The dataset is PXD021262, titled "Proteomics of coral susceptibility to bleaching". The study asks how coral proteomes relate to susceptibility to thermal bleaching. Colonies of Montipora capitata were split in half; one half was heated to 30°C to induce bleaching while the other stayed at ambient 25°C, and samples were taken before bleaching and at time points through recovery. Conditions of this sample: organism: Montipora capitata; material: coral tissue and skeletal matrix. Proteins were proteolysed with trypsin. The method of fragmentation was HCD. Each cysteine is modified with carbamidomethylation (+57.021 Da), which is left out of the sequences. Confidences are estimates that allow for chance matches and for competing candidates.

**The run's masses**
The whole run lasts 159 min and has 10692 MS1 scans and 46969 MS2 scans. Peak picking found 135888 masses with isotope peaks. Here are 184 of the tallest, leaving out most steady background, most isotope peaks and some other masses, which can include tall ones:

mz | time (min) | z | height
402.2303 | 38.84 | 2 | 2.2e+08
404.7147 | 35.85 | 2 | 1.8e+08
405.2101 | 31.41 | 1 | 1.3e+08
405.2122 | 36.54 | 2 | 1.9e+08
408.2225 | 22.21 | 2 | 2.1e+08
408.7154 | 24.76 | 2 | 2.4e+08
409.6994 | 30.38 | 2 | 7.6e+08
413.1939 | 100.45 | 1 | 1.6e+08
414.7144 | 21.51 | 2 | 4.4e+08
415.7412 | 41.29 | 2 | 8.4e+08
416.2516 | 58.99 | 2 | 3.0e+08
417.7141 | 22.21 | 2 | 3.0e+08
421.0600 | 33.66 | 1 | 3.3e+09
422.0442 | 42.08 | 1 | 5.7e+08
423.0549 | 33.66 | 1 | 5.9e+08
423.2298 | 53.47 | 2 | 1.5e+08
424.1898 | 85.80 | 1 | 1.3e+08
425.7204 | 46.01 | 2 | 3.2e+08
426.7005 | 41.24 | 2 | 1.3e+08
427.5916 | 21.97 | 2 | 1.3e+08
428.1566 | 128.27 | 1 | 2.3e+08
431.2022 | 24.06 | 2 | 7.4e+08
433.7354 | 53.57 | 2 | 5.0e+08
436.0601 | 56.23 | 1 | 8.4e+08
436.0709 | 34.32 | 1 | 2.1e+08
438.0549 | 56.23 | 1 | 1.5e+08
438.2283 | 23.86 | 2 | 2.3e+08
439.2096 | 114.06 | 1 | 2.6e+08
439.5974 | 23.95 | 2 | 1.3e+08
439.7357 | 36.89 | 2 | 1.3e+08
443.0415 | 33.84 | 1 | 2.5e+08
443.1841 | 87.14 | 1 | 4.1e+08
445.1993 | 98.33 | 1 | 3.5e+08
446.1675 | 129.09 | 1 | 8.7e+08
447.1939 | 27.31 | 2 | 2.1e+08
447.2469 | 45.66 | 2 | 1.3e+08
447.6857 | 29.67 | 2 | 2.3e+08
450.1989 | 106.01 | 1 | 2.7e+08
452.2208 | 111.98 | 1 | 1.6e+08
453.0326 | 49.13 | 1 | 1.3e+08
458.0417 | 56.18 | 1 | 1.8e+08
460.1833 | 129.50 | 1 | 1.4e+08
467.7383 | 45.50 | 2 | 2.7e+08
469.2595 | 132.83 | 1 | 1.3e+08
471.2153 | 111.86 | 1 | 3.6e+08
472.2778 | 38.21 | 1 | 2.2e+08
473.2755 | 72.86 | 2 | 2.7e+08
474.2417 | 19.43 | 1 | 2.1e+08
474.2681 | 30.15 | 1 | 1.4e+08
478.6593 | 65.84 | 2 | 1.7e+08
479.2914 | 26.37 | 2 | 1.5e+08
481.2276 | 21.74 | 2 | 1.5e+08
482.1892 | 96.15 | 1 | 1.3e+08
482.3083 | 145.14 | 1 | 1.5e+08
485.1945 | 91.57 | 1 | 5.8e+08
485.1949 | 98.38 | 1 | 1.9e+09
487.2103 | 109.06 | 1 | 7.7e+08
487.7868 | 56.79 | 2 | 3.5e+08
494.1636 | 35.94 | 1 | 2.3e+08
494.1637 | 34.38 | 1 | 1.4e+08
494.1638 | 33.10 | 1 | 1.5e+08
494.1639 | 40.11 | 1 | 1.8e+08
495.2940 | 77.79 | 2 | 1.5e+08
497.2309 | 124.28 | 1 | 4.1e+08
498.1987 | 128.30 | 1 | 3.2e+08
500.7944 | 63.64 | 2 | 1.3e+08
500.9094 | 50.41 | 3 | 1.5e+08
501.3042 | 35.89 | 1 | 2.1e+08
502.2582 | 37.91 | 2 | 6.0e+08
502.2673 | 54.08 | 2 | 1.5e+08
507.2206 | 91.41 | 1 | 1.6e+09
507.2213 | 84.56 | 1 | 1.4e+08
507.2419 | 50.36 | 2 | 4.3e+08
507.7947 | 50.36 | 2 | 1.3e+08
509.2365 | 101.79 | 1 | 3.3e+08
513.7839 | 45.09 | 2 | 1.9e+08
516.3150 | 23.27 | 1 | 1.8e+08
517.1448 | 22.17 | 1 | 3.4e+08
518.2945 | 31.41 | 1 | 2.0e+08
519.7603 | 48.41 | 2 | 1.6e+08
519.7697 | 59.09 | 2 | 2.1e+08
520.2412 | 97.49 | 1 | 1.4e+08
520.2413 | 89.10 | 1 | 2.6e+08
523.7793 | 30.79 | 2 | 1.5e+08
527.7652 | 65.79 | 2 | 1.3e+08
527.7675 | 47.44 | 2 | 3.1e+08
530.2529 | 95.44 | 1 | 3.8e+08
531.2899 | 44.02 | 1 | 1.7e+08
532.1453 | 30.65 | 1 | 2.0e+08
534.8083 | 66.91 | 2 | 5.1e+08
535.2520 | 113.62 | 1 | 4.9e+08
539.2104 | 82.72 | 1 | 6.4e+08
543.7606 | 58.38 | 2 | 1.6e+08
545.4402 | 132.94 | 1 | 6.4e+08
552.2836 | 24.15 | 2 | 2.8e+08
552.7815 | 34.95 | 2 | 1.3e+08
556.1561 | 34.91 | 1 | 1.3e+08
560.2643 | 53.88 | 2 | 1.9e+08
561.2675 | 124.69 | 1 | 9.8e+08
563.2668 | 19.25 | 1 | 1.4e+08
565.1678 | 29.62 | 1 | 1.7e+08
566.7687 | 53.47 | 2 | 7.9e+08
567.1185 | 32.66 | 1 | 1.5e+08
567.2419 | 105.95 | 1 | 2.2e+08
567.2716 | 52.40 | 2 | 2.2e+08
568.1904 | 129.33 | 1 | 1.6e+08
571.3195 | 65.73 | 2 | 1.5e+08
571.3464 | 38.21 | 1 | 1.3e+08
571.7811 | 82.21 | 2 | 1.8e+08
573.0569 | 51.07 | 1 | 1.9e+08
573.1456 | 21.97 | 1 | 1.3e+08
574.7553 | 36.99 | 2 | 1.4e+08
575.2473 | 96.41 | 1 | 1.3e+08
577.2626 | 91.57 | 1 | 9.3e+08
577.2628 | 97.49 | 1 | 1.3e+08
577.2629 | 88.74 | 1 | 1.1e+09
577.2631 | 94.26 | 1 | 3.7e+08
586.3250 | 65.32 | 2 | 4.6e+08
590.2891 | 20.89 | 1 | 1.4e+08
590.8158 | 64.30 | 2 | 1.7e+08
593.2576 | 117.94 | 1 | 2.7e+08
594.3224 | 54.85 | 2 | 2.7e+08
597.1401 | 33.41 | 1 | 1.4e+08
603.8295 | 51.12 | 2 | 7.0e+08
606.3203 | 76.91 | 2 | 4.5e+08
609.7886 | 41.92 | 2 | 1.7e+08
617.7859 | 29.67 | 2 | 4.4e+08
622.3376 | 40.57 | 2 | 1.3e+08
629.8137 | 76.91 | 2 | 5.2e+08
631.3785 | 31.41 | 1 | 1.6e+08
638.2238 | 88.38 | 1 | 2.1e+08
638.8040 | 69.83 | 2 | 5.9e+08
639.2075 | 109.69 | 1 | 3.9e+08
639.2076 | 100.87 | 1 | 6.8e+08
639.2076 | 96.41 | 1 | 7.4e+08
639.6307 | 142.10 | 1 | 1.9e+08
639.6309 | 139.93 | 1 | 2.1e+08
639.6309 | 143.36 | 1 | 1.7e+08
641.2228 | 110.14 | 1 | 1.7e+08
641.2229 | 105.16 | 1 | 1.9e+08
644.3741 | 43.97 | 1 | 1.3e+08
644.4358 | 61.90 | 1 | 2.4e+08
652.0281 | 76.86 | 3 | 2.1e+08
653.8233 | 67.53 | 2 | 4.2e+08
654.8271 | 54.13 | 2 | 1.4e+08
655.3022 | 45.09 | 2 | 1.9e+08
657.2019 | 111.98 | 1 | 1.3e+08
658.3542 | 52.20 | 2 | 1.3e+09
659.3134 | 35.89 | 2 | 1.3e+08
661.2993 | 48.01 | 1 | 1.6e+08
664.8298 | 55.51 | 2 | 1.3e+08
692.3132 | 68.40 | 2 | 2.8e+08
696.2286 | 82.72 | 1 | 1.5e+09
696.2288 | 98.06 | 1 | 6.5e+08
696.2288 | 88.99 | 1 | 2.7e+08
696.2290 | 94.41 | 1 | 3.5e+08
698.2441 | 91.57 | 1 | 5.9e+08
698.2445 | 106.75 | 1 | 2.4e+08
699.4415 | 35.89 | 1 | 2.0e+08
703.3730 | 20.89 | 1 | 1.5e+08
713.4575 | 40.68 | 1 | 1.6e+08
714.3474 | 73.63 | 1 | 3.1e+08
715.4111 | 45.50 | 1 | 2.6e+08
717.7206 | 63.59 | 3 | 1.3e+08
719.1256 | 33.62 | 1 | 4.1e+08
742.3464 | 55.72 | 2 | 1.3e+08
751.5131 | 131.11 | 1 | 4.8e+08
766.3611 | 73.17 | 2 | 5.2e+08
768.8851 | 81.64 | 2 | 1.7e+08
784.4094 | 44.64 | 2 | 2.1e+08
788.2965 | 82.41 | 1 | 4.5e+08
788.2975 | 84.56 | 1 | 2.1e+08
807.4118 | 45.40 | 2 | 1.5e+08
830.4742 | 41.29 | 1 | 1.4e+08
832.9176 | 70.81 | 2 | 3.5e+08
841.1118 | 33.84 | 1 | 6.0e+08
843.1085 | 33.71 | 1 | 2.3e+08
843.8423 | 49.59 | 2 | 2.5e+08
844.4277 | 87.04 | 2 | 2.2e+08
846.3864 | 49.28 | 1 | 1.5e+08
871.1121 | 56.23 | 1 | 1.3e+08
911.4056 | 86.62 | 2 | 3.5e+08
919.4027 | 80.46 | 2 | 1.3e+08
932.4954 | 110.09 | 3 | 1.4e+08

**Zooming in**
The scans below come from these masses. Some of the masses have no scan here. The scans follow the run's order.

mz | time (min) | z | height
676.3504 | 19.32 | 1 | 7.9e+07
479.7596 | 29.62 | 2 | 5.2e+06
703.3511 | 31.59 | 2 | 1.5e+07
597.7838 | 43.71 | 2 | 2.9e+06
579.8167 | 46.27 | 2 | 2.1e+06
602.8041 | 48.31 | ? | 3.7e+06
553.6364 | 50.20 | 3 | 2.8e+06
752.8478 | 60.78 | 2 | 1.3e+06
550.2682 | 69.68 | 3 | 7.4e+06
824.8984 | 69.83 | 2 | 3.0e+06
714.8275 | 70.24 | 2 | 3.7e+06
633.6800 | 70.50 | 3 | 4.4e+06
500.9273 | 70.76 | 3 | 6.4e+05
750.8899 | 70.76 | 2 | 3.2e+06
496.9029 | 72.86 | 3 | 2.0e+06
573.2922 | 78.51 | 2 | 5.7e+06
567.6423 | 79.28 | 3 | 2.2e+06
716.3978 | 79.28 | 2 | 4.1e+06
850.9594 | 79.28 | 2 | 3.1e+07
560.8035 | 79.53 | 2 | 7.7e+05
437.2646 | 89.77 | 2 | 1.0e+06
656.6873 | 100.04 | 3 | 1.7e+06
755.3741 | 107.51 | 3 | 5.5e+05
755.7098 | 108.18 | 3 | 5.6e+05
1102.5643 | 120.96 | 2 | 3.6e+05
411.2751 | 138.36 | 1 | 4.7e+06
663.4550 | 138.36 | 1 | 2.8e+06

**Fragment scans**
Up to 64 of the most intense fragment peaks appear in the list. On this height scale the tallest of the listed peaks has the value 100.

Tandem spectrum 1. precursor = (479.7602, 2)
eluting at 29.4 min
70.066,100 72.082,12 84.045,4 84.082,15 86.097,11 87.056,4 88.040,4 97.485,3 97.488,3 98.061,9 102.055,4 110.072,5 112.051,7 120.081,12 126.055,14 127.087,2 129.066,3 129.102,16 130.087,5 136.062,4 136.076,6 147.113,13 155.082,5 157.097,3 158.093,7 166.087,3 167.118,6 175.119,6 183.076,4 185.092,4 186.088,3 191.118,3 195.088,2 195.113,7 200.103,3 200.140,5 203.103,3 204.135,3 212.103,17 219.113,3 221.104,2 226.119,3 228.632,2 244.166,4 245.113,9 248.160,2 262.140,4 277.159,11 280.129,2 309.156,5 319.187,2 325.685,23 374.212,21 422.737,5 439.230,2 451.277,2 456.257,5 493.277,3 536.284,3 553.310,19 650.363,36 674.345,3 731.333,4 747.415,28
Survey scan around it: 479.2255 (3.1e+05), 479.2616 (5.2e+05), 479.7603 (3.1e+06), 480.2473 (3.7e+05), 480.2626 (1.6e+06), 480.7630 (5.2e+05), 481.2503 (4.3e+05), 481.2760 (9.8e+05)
Leading candidate: GGPPPPPPSR
P(correct): 99%
Labelled peaks:
mz,ion
70.07,immonium P
87.06,a2
127.09,internal GP-28
155.08,internal GP
157.10,internal PS-28
158.09,y1-17
167.12,internal PP-28
175.12,y1
185.09,internal PS
195.11,internal PP
212.10,b3
277.16,y5^2
309.16,b4
325.69,y6^2
374.21,y7^2
422.74,y8^2
439.23,y4-17
456.26,y4
536.28,y5-17
553.31,y5
650.36,y6
747.42,y7

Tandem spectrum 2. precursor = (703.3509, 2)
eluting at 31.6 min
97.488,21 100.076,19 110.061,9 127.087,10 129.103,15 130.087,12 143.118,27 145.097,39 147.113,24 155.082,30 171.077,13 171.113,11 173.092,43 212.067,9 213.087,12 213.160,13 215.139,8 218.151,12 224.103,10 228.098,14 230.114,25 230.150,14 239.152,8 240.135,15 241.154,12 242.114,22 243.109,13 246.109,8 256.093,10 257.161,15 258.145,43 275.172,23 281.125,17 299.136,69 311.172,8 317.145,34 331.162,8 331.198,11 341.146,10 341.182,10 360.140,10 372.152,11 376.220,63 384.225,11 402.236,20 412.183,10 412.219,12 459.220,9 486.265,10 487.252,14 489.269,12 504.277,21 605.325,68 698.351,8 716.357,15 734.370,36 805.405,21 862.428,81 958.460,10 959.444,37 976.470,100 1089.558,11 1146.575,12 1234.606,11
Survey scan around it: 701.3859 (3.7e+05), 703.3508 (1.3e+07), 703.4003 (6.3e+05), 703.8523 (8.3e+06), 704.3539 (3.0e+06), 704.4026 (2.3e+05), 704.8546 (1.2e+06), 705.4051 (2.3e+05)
Leading candidate: ATSGINGAETQTQK
P(correct): 99%
Labelled peaks:
mz,ion
129.10,y1-18
130.09,y1-17
143.12,internal GI-28
145.10,a2
147.11,y1
155.08,b2-18
171.11,internal GI
173.09,b2
228.10,internal TSG-18
230.11,internal TQ
242.11,b3-18
243.11,internal NGA
246.11,internal TSG
257.16,y2-18
258.15,y2-17
275.17,y2
299.14,b4-18
317.15,b4
331.16,internal TQT
372.15,internal NGAE
376.22,y3
412.22,b5-18
459.22,internal TQTQ
486.27,y4-18
487.25,y4-17
504.28,y4
605.33,y5
716.36,y6-18
734.37,y6
805.41,y7
862.43,y8
958.46,y9-18
959.44,y9-17
976.47,y9
1089.56,y10
1146.58,y11

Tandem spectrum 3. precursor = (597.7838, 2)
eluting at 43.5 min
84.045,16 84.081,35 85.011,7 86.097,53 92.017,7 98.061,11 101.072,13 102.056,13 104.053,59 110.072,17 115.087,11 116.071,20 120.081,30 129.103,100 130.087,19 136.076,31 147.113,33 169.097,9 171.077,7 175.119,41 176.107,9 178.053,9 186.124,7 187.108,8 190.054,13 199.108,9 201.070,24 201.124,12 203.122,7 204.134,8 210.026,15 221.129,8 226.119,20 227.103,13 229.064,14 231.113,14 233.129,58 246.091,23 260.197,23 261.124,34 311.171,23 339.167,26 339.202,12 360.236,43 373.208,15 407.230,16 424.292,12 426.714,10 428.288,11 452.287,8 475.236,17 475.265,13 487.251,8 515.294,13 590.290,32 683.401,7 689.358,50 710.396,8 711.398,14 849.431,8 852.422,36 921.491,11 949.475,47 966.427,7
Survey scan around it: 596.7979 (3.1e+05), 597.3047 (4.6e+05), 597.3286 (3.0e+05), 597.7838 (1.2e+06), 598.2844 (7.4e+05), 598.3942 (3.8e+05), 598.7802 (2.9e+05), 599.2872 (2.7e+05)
Leading candidate: MNPYVDDKGR
P(correct): 99%
Labelled peaks:
mz,ion
84.08,immonium K-17
104.05,immonium M
136.08,immonium Y
175.12,y1
229.06,b2-17
246.09,b2
360.24,y3
426.71,y7^2
475.24,y8^2
475.27,y4
590.29,y5
689.36,y6
852.42,y7
949.48,y8

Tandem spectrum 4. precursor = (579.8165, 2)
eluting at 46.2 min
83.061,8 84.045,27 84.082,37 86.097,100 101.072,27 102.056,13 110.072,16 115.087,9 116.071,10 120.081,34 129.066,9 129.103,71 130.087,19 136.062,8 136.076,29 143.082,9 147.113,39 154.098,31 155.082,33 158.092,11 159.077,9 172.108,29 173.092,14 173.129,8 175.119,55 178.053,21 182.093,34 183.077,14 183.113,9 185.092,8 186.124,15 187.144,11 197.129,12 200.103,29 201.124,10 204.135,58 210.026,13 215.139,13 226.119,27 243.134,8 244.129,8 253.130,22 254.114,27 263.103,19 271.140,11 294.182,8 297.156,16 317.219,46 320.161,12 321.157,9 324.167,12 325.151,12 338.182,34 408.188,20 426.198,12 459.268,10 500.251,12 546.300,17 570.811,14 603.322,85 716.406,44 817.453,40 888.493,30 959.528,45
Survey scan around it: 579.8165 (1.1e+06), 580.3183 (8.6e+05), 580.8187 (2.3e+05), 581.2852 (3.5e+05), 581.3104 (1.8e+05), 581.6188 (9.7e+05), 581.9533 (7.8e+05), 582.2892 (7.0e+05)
Leading candidate: QAAATLGSGNLR
P(correct): 99%
Labelled peaks:
mz,ion
84.05,immonium Q-17
86.10,immonium L/I
101.07,a1
115.09,internal AA-28
143.08,internal AA
155.08,internal AT-18
158.09,y1-17
172.11,a2
173.09,internal AT
175.12,y1
182.09,b2-18
183.08,b2-17
187.14,internal TL-28
197.13,internal TL-18
200.10,b2
215.14,internal TL
226.12,internal AAT-18
244.13,internal AAT
253.13,b3-18
254.11,b3-17
271.14,b3
324.17,b4-18
325.15,b4-17
426.20,b5-17
459.27,y4
546.30,y5
570.81,precursor-18^2
603.32,y6
716.41,y7
817.45,y8
888.49,y9
959.53,y10

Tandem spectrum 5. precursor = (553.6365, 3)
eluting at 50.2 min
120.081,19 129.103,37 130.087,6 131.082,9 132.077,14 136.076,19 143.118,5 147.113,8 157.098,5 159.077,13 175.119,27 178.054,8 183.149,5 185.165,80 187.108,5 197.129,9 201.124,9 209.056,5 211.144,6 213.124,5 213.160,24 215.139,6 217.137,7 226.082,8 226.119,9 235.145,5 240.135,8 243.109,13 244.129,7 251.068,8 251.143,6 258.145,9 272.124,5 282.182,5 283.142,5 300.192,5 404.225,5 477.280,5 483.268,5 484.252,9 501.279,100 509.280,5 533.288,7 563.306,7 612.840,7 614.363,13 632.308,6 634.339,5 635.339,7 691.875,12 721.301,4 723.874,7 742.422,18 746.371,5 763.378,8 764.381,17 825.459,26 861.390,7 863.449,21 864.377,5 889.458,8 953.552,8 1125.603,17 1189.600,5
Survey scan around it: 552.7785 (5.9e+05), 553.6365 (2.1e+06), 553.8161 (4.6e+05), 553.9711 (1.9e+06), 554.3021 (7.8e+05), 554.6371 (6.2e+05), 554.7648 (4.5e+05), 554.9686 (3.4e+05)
Leading candidate: LVSAVGDKM(ox)QIPTQR
P(correct): 99%
Labelled peaks:
mz,ion
129.10,internal VG-28
131.08,internal SA-28
157.10,internal VG
159.08,internal SA
175.12,y1
183.15,internal IP-28
185.17,a2
187.11,internal VS
211.14,internal IP
213.16,b2
240.14,internal VSA-18
244.13,internal DK
251.14,y4^2
258.15,internal VSA
272.12,internal VGD
282.18,b3-18
300.19,b3
404.23,y3
477.28,y8-64^2
483.27,y4-18
484.25,y4-17
501.28,y4
509.28,y8^2
614.36,y5
691.88,y13-64^2
723.87,y13^2
742.42,y6
825.46,y7-64
889.46,y7
953.55,y8-64
1125.60,y10-64
1189.60,y10

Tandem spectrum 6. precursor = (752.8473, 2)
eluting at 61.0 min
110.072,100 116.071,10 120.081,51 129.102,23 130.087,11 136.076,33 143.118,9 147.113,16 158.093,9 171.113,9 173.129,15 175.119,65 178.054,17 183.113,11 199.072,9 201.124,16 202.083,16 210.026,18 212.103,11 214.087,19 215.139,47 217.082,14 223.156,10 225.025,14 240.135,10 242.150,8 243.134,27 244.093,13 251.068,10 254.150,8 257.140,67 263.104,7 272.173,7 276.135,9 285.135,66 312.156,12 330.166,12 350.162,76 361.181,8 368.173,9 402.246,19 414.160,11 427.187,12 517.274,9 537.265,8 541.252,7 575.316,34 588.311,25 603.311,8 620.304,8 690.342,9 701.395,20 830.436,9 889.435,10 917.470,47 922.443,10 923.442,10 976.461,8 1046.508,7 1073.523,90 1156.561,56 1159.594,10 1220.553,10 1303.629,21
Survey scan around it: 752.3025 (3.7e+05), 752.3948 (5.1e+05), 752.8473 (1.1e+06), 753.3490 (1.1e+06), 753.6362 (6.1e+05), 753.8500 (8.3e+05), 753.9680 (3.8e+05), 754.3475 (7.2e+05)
Leading candidate: HFM(ox)PSAQDLTADR
P(correct): 99%
Labelled peaks:
mz,ion
110.07,immonium H
120.08,immonium F
158.09,y1-17
175.12,y1
215.14,internal LT
244.09,internal QD
257.14,a2
285.14,b2
312.16,internal DLT-18
330.17,internal DLT
361.18,y3
368.17,b3-64
414.16,b3-18
537.27,y10^2
575.32,y5
690.34,y6
889.44,y8
976.46,y9
1073.52,y10
1156.56,y11-64
1220.55,y11
1303.63,y12-64

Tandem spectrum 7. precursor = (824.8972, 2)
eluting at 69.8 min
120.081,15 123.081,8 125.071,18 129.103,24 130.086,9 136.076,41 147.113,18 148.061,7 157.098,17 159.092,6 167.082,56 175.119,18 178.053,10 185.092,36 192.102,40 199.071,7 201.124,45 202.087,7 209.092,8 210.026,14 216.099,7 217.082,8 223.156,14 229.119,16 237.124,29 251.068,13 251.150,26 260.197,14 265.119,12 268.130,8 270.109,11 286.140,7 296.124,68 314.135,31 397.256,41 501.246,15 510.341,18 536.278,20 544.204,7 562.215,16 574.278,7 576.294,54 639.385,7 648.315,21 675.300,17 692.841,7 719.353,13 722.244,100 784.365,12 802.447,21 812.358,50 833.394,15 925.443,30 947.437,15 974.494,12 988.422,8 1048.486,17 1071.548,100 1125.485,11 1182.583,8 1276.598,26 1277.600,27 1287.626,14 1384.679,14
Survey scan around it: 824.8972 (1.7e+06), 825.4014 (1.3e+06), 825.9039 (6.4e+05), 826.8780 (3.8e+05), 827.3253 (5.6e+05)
Leading candidate: unknown

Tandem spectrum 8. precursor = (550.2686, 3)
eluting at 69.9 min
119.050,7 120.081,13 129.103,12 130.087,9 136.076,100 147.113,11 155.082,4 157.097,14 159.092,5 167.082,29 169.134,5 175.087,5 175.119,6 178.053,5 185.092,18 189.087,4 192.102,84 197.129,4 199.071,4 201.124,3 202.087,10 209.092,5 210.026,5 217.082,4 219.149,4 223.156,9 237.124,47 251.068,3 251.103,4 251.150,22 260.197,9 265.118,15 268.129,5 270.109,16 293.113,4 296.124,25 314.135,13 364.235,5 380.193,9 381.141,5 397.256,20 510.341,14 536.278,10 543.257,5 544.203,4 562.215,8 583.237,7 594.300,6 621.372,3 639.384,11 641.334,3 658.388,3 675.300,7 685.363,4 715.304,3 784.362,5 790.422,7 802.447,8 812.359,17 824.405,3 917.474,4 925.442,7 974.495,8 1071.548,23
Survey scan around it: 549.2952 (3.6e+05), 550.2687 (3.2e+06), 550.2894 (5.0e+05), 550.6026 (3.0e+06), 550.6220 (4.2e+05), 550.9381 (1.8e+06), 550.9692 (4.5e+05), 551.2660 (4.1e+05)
Leading candidate: no reliable match

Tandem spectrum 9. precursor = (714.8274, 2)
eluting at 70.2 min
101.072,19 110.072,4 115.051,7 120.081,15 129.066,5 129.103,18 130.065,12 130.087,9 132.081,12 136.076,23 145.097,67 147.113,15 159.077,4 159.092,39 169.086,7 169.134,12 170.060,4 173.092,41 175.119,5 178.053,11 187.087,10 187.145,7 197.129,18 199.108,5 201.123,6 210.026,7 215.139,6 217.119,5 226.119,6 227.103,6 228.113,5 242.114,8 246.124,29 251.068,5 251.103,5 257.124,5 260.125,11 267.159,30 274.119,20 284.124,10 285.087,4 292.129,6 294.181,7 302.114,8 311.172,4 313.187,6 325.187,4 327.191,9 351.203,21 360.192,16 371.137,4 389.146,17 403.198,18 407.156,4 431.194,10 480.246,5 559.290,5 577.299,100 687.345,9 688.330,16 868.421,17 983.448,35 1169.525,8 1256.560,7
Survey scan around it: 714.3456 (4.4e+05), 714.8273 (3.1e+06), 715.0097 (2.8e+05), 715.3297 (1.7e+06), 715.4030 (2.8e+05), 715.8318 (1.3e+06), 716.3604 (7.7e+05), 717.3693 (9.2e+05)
Leading candidate: TASWDYQPEGFK
P(correct): 99%
Labelled peaks:
mz,ion
101.07,immonium Q
120.08,immonium F
129.10,y1-18
130.09,y1-17
136.08,immonium Y
145.10,a2
147.11,y1
159.08,internal AS
159.09,immonium W
173.09,b2
199.11,internal PE-28
226.12,internal QP
227.10,internal PE
242.11,b3-18
246.12,internal SW-28
260.13,b3
274.12,internal SW
284.12,internal PEG
292.13,internal YQ
294.18,y2
302.11,internal WD
351.20,y3
371.14,internal SWD-18
389.15,internal SWD
407.16,internal DYQ
431.19,internal PEGF
480.25,y4
559.29,y5-18
577.30,y5
687.35,y6-18
688.33,y6-17
868.42,y7
983.45,y8
1169.53,y9
1256.56,y10

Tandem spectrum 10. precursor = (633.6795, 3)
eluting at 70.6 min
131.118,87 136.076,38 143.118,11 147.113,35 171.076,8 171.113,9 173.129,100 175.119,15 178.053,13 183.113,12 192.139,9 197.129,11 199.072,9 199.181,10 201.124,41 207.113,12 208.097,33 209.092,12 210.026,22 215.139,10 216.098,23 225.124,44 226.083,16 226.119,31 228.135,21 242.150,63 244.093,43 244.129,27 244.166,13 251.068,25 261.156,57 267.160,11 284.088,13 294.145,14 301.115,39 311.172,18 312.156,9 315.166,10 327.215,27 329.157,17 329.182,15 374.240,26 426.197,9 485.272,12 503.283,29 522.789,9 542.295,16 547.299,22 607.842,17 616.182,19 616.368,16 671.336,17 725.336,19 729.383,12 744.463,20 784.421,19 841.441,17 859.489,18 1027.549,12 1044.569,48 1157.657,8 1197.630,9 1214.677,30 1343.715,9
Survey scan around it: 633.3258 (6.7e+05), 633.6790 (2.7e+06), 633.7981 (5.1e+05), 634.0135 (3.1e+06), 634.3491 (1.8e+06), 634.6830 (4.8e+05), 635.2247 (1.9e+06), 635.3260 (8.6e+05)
Leading candidate: LQSLNEGLGQDKIELNK
P(correct): 99%
Labelled peaks:
mz,ion
147.11,y1
225.12,b2-17
228.14,internal GLG
242.15,b2
244.13,y2-17
261.16,y2
301.12,internal NEG
311.17,b3-18
312.16,b3-17
315.17,internal SLN
329.18,b3
374.24,y3
485.27,y4-18
503.28,y4
522.79,y9^2
607.84,y11^2
616.37,y5
729.38,y13^2
744.46,y6
859.49,y7
1027.55,y9-17
1044.57,y9
1157.66,y10
1214.68,y11
1343.72,y12

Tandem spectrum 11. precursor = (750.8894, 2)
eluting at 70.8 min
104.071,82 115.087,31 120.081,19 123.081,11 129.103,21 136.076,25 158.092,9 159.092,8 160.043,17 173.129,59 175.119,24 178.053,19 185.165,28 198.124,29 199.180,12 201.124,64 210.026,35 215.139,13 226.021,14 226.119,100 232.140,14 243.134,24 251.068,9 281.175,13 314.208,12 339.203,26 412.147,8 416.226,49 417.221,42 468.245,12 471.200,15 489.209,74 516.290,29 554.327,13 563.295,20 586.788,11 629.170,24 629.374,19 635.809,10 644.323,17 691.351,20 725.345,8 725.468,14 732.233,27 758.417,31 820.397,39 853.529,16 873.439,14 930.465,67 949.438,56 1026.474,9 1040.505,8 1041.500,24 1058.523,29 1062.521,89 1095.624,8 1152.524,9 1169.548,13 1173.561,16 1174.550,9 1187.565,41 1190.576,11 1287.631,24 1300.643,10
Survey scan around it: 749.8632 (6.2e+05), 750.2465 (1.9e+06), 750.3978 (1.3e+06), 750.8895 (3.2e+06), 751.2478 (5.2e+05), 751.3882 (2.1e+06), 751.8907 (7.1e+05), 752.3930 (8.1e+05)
Leading candidate: SLIEQGDEIVANGR
P(correct): 99%
Labelled peaks:
mz,ion
158.09,y1-17
173.13,a2
175.12,y1
201.12,b2
232.14,y2
314.21,b3
417.22,y4
516.29,y5
629.37,y6
725.35,b7-18
758.42,y7
873.44,y8
930.47,y9
1040.51,y10-18
1041.50,y10-17
1058.52,y10
1169.55,y11-18
1187.57,y11
1300.64,y12

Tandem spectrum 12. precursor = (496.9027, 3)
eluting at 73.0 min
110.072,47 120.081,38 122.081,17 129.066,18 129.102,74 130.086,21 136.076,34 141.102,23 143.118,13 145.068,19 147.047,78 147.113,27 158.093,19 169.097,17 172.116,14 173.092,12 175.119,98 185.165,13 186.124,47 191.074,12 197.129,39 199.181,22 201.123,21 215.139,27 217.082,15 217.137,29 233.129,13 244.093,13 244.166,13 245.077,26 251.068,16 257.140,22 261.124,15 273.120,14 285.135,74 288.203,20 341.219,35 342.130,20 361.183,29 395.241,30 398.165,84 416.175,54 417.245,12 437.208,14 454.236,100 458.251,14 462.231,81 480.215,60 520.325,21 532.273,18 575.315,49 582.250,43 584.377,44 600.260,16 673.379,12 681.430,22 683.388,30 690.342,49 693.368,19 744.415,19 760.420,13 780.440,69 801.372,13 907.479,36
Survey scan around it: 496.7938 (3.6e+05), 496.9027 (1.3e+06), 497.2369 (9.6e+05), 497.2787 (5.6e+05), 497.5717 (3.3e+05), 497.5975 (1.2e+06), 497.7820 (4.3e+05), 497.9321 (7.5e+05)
Compared with scan 6, the neutral mass is about 15.99 Da lighter. The peaks in common include that scan's b2, y1, y3, y5 and y6.
Leading candidate: HFMPSAQDLTADR
P(correct): 99%
Labelled peaks:
mz,ion
110.07,immonium H
120.08,immonium F
158.09,y1-17
175.12,y1
257.14,a2
273.12,y2-17
285.14,b2
361.18,y3
398.17,b3-18
416.18,b3
462.23,y4
575.32,y5
582.25,b5-18
600.26,b5
690.34,y6
801.37,y7-17
Apparently also in the isolation window: VNGEAIYASKPWR/3 at m/z 497.60, with y3 458.25, y5 673.38, y6 744.42, y7 907.48

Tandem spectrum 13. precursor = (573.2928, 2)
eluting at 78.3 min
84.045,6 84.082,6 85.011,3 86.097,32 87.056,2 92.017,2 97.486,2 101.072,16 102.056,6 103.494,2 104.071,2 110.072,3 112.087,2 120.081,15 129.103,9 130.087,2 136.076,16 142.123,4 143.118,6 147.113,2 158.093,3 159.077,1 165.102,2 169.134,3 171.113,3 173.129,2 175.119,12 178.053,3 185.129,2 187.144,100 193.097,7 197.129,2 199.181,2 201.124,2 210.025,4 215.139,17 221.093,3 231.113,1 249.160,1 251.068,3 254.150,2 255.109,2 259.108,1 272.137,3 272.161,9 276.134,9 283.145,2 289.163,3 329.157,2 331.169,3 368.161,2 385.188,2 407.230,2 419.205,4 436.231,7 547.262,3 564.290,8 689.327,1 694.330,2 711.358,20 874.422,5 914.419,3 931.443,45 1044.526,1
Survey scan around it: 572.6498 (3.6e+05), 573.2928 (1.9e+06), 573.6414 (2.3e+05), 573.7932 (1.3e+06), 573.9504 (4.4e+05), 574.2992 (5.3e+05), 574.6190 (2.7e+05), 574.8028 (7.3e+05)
Leading candidate: TLGYFQFNR
P(correct): 99%
Labelled peaks:
mz,ion
84.05,immonium Q-17
86.10,immonium L/I
87.06,immonium N
101.07,immonium Q
112.09,immonium R-17
120.08,immonium F
136.08,immonium Y
143.12,internal LG-28
158.09,y1-17
171.11,internal LG
175.12,y1
187.14,a2
193.10,internal GY-28
197.13,b2-18
215.14,b2
221.09,internal GY
254.15,b3-18
272.14,y2-17
272.16,b3
276.13,internal FQ
289.16,y2
368.16,internal GYF
419.21,y3-17
436.23,y3
547.26,y4-17
564.29,y4
694.33,y5-17
711.36,y5
874.42,y6
914.42,y7-17
931.44,y7
1044.53,y8

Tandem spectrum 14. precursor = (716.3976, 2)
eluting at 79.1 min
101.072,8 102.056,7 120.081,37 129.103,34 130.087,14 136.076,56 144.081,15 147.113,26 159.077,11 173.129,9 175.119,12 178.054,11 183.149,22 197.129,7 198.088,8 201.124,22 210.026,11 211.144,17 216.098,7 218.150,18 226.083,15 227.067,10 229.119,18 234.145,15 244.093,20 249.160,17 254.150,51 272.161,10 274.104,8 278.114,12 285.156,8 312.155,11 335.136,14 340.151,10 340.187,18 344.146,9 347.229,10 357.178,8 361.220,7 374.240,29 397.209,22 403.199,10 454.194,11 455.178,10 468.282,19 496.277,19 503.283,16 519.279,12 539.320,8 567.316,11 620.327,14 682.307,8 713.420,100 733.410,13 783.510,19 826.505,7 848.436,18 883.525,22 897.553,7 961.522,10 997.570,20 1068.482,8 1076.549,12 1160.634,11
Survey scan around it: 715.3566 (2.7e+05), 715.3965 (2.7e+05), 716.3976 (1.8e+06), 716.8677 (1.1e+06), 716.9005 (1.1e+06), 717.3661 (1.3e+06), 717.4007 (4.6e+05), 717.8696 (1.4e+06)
Leading candidate: ASLYNGLPLEGVAK
P(correct): 99%
Labelled peaks:
mz,ion
102.06,immonium E
129.10,y1-18
130.09,y1-17
136.08,immonium Y
147.11,y1
159.08,b2
201.12,y2-17
218.15,y2
254.15,b3-18
272.16,b3
285.16,internal NGL
335.14,internal YNG
340.19,internal PLE
357.18,internal EGVA
374.24,y4
397.21,internal PLEG
496.28,internal PLEGV
503.28,y5
567.32,internal PLEGVA
713.42,y7
826.51,y8
883.53,y9
997.57,y10
1160.63,y11

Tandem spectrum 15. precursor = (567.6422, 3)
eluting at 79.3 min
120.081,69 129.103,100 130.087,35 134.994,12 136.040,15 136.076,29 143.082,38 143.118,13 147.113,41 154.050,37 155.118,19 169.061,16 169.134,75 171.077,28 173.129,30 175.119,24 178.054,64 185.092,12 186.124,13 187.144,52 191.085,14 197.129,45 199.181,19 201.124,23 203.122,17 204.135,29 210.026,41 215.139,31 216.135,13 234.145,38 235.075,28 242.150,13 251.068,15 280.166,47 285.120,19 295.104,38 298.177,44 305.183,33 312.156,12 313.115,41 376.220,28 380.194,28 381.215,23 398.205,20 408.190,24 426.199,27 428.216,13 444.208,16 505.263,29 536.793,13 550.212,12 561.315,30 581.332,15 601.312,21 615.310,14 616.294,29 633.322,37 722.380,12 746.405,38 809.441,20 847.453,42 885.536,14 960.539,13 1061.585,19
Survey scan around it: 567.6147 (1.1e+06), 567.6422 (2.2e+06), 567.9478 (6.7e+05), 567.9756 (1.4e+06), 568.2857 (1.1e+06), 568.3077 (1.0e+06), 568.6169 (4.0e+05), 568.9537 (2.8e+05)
Leading candidate: EGGSIPVTLTLQEATGK
P(correct): 99%
Labelled peaks:
mz,ion
129.10,y1-18
130.09,y1-17
147.11,y1
169.06,b2-18
186.12,y2-18
204.14,y2
280.17,internal SIP-18
298.18,internal SIP
305.18,y3
313.12,b4-18
376.22,y4
426.20,b5-18
444.21,b5
505.26,y5
615.31,y6-18
616.29,y6-17
633.32,y6
746.41,y7
847.45,y8
960.54,y9
1061.59,y10

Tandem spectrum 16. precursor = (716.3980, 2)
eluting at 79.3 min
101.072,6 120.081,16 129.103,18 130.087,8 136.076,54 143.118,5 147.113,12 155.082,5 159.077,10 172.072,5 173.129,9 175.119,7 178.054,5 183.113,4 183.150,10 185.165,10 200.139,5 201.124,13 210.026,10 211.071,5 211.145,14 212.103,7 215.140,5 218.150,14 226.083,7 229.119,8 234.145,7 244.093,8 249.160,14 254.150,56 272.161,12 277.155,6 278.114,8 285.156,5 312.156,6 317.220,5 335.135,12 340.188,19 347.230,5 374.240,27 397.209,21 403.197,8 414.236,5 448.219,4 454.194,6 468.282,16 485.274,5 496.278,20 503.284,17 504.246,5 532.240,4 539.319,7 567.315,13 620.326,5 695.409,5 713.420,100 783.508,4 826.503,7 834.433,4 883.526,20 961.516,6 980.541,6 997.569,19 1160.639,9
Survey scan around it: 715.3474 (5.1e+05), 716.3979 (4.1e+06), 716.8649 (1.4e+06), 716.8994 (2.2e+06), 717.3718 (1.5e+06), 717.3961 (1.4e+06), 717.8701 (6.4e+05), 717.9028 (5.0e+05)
Same precursor as scan 14 and at about the same time. Shared peaks include that scan's y2, y4, y5, y7, y8, y9, y10 and y11.
Leading candidate: ASLYNGLPLEGVAK
P(correct): 99%
Labelled peaks:
mz,ion
129.10,y1-18
130.09,y1-17
136.08,immonium Y
147.11,y1
159.08,b2
172.07,internal NG
183.15,internal LP-28
200.14,y2-18
201.12,y2-17
211.15,internal LP
218.15,y2
249.16,internal LY-28
254.15,b3-18
272.16,b3
277.16,internal LY
278.11,internal YN
285.16,internal NGL
317.22,y3
335.14,internal YNG
340.19,internal PLE
374.24,y4
397.21,internal PLEG
448.22,internal LYNG
485.27,y5-18
496.28,internal PLEGV
503.28,y5
532.24,b5-17
567.32,internal PLEGVA
695.41,y7-18
713.42,y7
826.50,y8
883.53,y9
980.54,y10-17
997.57,y10
1160.64,y11

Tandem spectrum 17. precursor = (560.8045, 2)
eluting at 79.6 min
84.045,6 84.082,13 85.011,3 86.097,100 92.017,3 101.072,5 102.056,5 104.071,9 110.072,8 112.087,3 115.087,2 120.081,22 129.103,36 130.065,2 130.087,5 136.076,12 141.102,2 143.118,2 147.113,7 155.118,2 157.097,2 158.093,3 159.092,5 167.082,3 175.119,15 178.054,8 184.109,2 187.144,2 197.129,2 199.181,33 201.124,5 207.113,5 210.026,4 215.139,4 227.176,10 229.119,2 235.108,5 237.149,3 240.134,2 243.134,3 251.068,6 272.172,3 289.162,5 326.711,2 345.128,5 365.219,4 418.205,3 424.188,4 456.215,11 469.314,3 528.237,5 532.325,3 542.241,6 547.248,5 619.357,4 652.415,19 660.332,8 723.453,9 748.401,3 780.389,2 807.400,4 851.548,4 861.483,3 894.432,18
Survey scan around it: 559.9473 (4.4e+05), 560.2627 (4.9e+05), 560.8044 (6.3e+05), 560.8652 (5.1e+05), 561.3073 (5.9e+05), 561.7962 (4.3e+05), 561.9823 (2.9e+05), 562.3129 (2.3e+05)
Leading candidate: LLSFLEENR
P(correct): 99%
Labelled peaks:
mz,ion
84.05,immonium E-18
86.10,immonium L/I
102.06,immonium E
112.09,immonium R-17
120.08,immonium F
158.09,y1-17
175.12,y1
199.18,a2
201.12,internal LS
207.11,internal SF-28
215.14,internal LE-28
227.18,b2
235.11,internal SF
243.13,internal LE
289.16,y2
418.21,y3
547.25,y4
660.33,y5
807.40,y6
894.43,y7

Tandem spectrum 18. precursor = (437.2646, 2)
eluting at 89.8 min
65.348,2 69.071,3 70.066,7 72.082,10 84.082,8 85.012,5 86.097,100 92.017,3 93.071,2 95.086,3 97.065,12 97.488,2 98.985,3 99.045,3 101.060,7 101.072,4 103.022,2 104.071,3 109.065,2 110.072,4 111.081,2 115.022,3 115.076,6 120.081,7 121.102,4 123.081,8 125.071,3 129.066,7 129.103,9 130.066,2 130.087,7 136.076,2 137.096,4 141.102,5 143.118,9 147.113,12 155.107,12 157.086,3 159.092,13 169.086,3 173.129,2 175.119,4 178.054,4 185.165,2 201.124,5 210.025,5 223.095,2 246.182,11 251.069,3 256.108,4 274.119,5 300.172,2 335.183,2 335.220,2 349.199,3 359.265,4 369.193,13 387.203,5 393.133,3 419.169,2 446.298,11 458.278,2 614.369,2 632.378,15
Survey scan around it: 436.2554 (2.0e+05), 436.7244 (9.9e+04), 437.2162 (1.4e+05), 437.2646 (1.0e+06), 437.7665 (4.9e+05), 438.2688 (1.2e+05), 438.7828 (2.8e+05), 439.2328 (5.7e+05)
Leading candidate: AGIWSLVK
P(correct): 90%
Labelled peaks:
mz,ion
72.08,immonium V
84.08,immonium K-17
86.10,immonium L/I
101.07,a2
129.07,b2
129.10,y1-18
130.09,y1-17
147.11,y1
159.09,immonium W
173.13,internal SL-28
201.12,internal SL
246.18,y2
256.11,internal WS-18
274.12,internal WS
300.17,internal IW
359.27,y3
369.19,internal IWS-18
387.20,internal IWS
446.30,y4
614.37,y5-18
632.38,y5

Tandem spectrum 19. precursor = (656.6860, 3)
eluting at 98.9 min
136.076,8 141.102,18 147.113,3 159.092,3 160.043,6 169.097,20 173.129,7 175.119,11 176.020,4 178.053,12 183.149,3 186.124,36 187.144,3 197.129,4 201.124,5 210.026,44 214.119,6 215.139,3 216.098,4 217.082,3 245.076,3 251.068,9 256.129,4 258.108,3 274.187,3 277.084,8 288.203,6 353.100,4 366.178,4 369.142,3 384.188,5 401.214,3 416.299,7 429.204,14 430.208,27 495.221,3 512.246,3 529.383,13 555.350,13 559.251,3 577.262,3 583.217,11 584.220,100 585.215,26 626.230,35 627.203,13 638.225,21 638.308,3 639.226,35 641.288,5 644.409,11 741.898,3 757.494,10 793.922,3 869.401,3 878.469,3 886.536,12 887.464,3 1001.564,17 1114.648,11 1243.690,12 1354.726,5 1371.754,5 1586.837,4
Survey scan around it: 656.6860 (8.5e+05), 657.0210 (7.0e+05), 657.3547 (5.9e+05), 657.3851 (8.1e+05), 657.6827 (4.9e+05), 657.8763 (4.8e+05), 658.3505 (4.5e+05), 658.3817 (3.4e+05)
Leading candidate: NVPASQQELDELDLKLR
P(correct): 99%
Labelled peaks:
mz,ion
175.12,y1
186.12,a2
214.12,b2
256.13,internal PAS
288.20,y2
384.19,internal PASQ
416.30,y3
512.25,internal PASQQ
529.38,y4
641.29,internal PASQQE
644.41,y5
741.90,y12-17^2
757.49,y6
793.92,y13^2
886.54,y7
1001.56,y8
1114.65,y9
1243.69,y10
1354.73,y11-17
1371.75,y11
1586.84,y13

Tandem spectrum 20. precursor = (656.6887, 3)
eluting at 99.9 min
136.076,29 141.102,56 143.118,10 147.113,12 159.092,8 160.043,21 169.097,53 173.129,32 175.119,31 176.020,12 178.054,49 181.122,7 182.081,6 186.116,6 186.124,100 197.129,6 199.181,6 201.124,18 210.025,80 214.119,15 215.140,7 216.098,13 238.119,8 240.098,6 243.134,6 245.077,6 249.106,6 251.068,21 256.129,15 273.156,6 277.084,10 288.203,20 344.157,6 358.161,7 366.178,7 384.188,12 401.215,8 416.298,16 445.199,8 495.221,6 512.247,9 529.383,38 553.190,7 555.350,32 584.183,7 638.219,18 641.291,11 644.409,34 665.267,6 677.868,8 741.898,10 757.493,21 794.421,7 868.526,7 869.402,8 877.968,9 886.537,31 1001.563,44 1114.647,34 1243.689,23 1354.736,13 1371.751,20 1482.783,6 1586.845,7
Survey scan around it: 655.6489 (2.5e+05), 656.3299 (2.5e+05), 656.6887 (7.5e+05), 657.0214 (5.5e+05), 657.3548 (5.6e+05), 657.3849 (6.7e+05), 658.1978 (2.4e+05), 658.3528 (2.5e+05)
Same precursor as scan 19. Recurring here: scan 19's y5, y6, y7, y8, y9, y10, y11 and y13.
Leading candidate: NVPASQQELDELDLKLR
P(correct): 99%
Labelled peaks:
mz,ion
141.10,internal PA-28
169.10,internal PA
175.12,y1
186.12,a2
197.13,internal VP
214.12,b2
215.14,internal EL-28
216.10,internal SQ
238.12,internal PAS-18
243.13,internal EL
245.08,internal DE
256.13,internal PAS
288.20,y2
344.16,internal SQQ
358.16,internal ELD
384.19,internal PASQ
416.30,y3
512.25,internal PASQQ
529.38,y4
641.29,internal PASQQE
644.41,y5
677.87,y11-17^2
741.90,y12-17^2
757.49,y6
868.53,y7-18
877.97,y15^2
886.54,y7
1001.56,y8
1114.65,y9
1243.69,y10
1371.75,y11
1482.78,y12-17
1586.85,y13

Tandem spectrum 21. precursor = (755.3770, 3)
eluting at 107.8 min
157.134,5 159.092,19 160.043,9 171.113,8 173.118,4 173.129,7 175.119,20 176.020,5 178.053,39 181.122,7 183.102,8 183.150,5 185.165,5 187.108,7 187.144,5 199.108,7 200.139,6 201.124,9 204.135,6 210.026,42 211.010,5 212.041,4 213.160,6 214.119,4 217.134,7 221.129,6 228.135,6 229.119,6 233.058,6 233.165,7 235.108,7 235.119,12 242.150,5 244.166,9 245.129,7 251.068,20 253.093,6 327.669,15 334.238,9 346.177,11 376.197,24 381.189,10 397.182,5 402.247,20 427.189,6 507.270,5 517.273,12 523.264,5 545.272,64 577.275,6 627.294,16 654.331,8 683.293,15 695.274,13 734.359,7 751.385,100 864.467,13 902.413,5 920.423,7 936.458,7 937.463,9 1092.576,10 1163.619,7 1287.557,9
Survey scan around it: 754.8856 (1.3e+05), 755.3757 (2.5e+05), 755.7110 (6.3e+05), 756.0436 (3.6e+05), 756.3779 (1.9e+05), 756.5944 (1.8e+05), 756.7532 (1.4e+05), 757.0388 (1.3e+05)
Leading candidate: TPFLM(ox)SGTSYADLLPHDVQR
P(correct): 99%
Labelled peaks:
mz,ion
171.11,a2
175.12,y1
199.11,b2
327.67,y5^2
346.18,b3
376.20,y6^2
402.25,y3
517.27,y4
577.28,internal PHDVQ
654.33,y5
734.36,y6-17
751.39,y6
864.47,y7
920.42,b9-18
1092.58,y9
1163.62,y10
1287.56,b12

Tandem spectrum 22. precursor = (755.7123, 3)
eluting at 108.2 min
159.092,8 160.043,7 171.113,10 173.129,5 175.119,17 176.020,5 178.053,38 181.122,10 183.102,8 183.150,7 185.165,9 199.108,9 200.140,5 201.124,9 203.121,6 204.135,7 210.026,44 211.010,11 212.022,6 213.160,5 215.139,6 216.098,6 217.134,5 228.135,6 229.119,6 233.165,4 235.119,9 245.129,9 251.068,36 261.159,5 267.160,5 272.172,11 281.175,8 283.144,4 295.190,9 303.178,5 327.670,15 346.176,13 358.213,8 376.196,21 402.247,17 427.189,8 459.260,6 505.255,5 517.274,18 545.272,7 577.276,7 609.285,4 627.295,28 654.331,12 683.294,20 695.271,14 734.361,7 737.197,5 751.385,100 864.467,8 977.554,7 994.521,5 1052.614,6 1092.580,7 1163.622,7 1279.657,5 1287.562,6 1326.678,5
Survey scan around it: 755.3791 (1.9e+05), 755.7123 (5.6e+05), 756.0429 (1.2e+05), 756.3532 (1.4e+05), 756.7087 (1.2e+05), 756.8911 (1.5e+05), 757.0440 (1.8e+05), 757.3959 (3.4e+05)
Leading candidate: TPFLM(ox)SGTSYADLLPHDVQR picked at isotope +1
P(correct): 99%
Labelled peaks:
mz,ion
171.11,a2
175.12,y1
199.11,b2
303.18,y2
327.67,y5^2
346.18,b3
358.21,internal PFL
376.20,y6^2
402.25,y3
459.26,b4
517.27,y4
577.28,internal PHDVQ
654.33,y5
734.36,y6-17
751.39,y6
864.47,y7
977.55,y8
1092.58,y9
1163.62,y10
1287.56,b12
1326.68,y11

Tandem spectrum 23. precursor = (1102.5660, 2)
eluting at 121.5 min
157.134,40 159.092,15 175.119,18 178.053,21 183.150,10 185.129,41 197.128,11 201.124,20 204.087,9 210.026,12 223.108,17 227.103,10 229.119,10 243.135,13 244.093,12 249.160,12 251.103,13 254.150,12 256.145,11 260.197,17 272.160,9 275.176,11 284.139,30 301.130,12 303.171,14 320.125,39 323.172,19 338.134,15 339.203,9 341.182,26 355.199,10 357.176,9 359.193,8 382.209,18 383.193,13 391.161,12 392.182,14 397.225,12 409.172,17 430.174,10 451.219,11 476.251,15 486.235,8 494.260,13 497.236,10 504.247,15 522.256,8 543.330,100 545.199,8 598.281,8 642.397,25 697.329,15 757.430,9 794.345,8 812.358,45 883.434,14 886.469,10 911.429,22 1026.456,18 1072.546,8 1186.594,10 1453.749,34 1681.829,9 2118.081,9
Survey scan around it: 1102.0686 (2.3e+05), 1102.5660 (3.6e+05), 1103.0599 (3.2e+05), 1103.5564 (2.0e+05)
Leading candidate: AISSYIDPGLNWEDVPWLK picked at isotope +1
P(correct): 99%
Labelled peaks:
mz,ion
157.13,a2
159.09,immonium W
185.13,b2
254.15,b3-18
260.20,y2
272.16,b3
320.13,internal SSY-18
338.13,internal SSY
341.18,b4-18
359.19,b4
382.21,internal PGLN
383.19,internal IDPG
392.18,internal YID
397.23,internal PWL
430.17,internal NWE
451.22,internal ISSY
494.26,a5
504.25,b5-18
522.26,b5
543.33,y4
545.20,internal NWED
642.40,y5
697.33,internal PGLNWE
757.43,y6
886.47,y7
1072.55,y8
1186.59,y9
1453.75,y12

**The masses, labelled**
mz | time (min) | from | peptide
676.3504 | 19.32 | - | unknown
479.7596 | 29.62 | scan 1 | GGPPPPPPSR
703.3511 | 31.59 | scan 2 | ATSGINGAETQTQK
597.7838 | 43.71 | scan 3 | MNPYVDDKGR
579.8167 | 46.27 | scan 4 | QAAATLGSGNLR
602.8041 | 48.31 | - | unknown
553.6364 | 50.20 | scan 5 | LVSAVGDKM(ox)QIPTQR
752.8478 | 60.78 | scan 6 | HFM(ox)PSAQDLTADR
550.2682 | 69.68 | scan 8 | unknown
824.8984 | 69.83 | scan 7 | unknown
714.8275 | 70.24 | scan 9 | TASWDYQPEGFK
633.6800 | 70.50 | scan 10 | LQSLNEGLGQDKIELNK
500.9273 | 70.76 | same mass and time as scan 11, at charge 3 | SLIEQGDEIVANGR
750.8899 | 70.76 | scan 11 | SLIEQGDEIVANGR
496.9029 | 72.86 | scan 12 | HFMPSAQDLTADR
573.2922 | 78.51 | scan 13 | TLGYFQFNR
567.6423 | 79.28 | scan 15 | EGGSIPVTLTLQEATGK
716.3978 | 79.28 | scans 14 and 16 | ASLYNGLPLEGVAK
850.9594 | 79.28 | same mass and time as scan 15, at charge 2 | EGGSIPVTLTLQEATGK
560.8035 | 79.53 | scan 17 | LLSFLEENR
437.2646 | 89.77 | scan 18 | AGIWSLVK
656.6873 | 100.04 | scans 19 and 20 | NVPASQQELDELDLKLR
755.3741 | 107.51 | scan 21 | TPFLM(ox)SGTSYADLLPHDVQR
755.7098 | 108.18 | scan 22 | TPFLM(ox)SGTSYADLLPHDVQR picked at isotope +1
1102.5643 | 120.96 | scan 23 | AISSYIDPGLNWEDVPWLK picked at isotope +1
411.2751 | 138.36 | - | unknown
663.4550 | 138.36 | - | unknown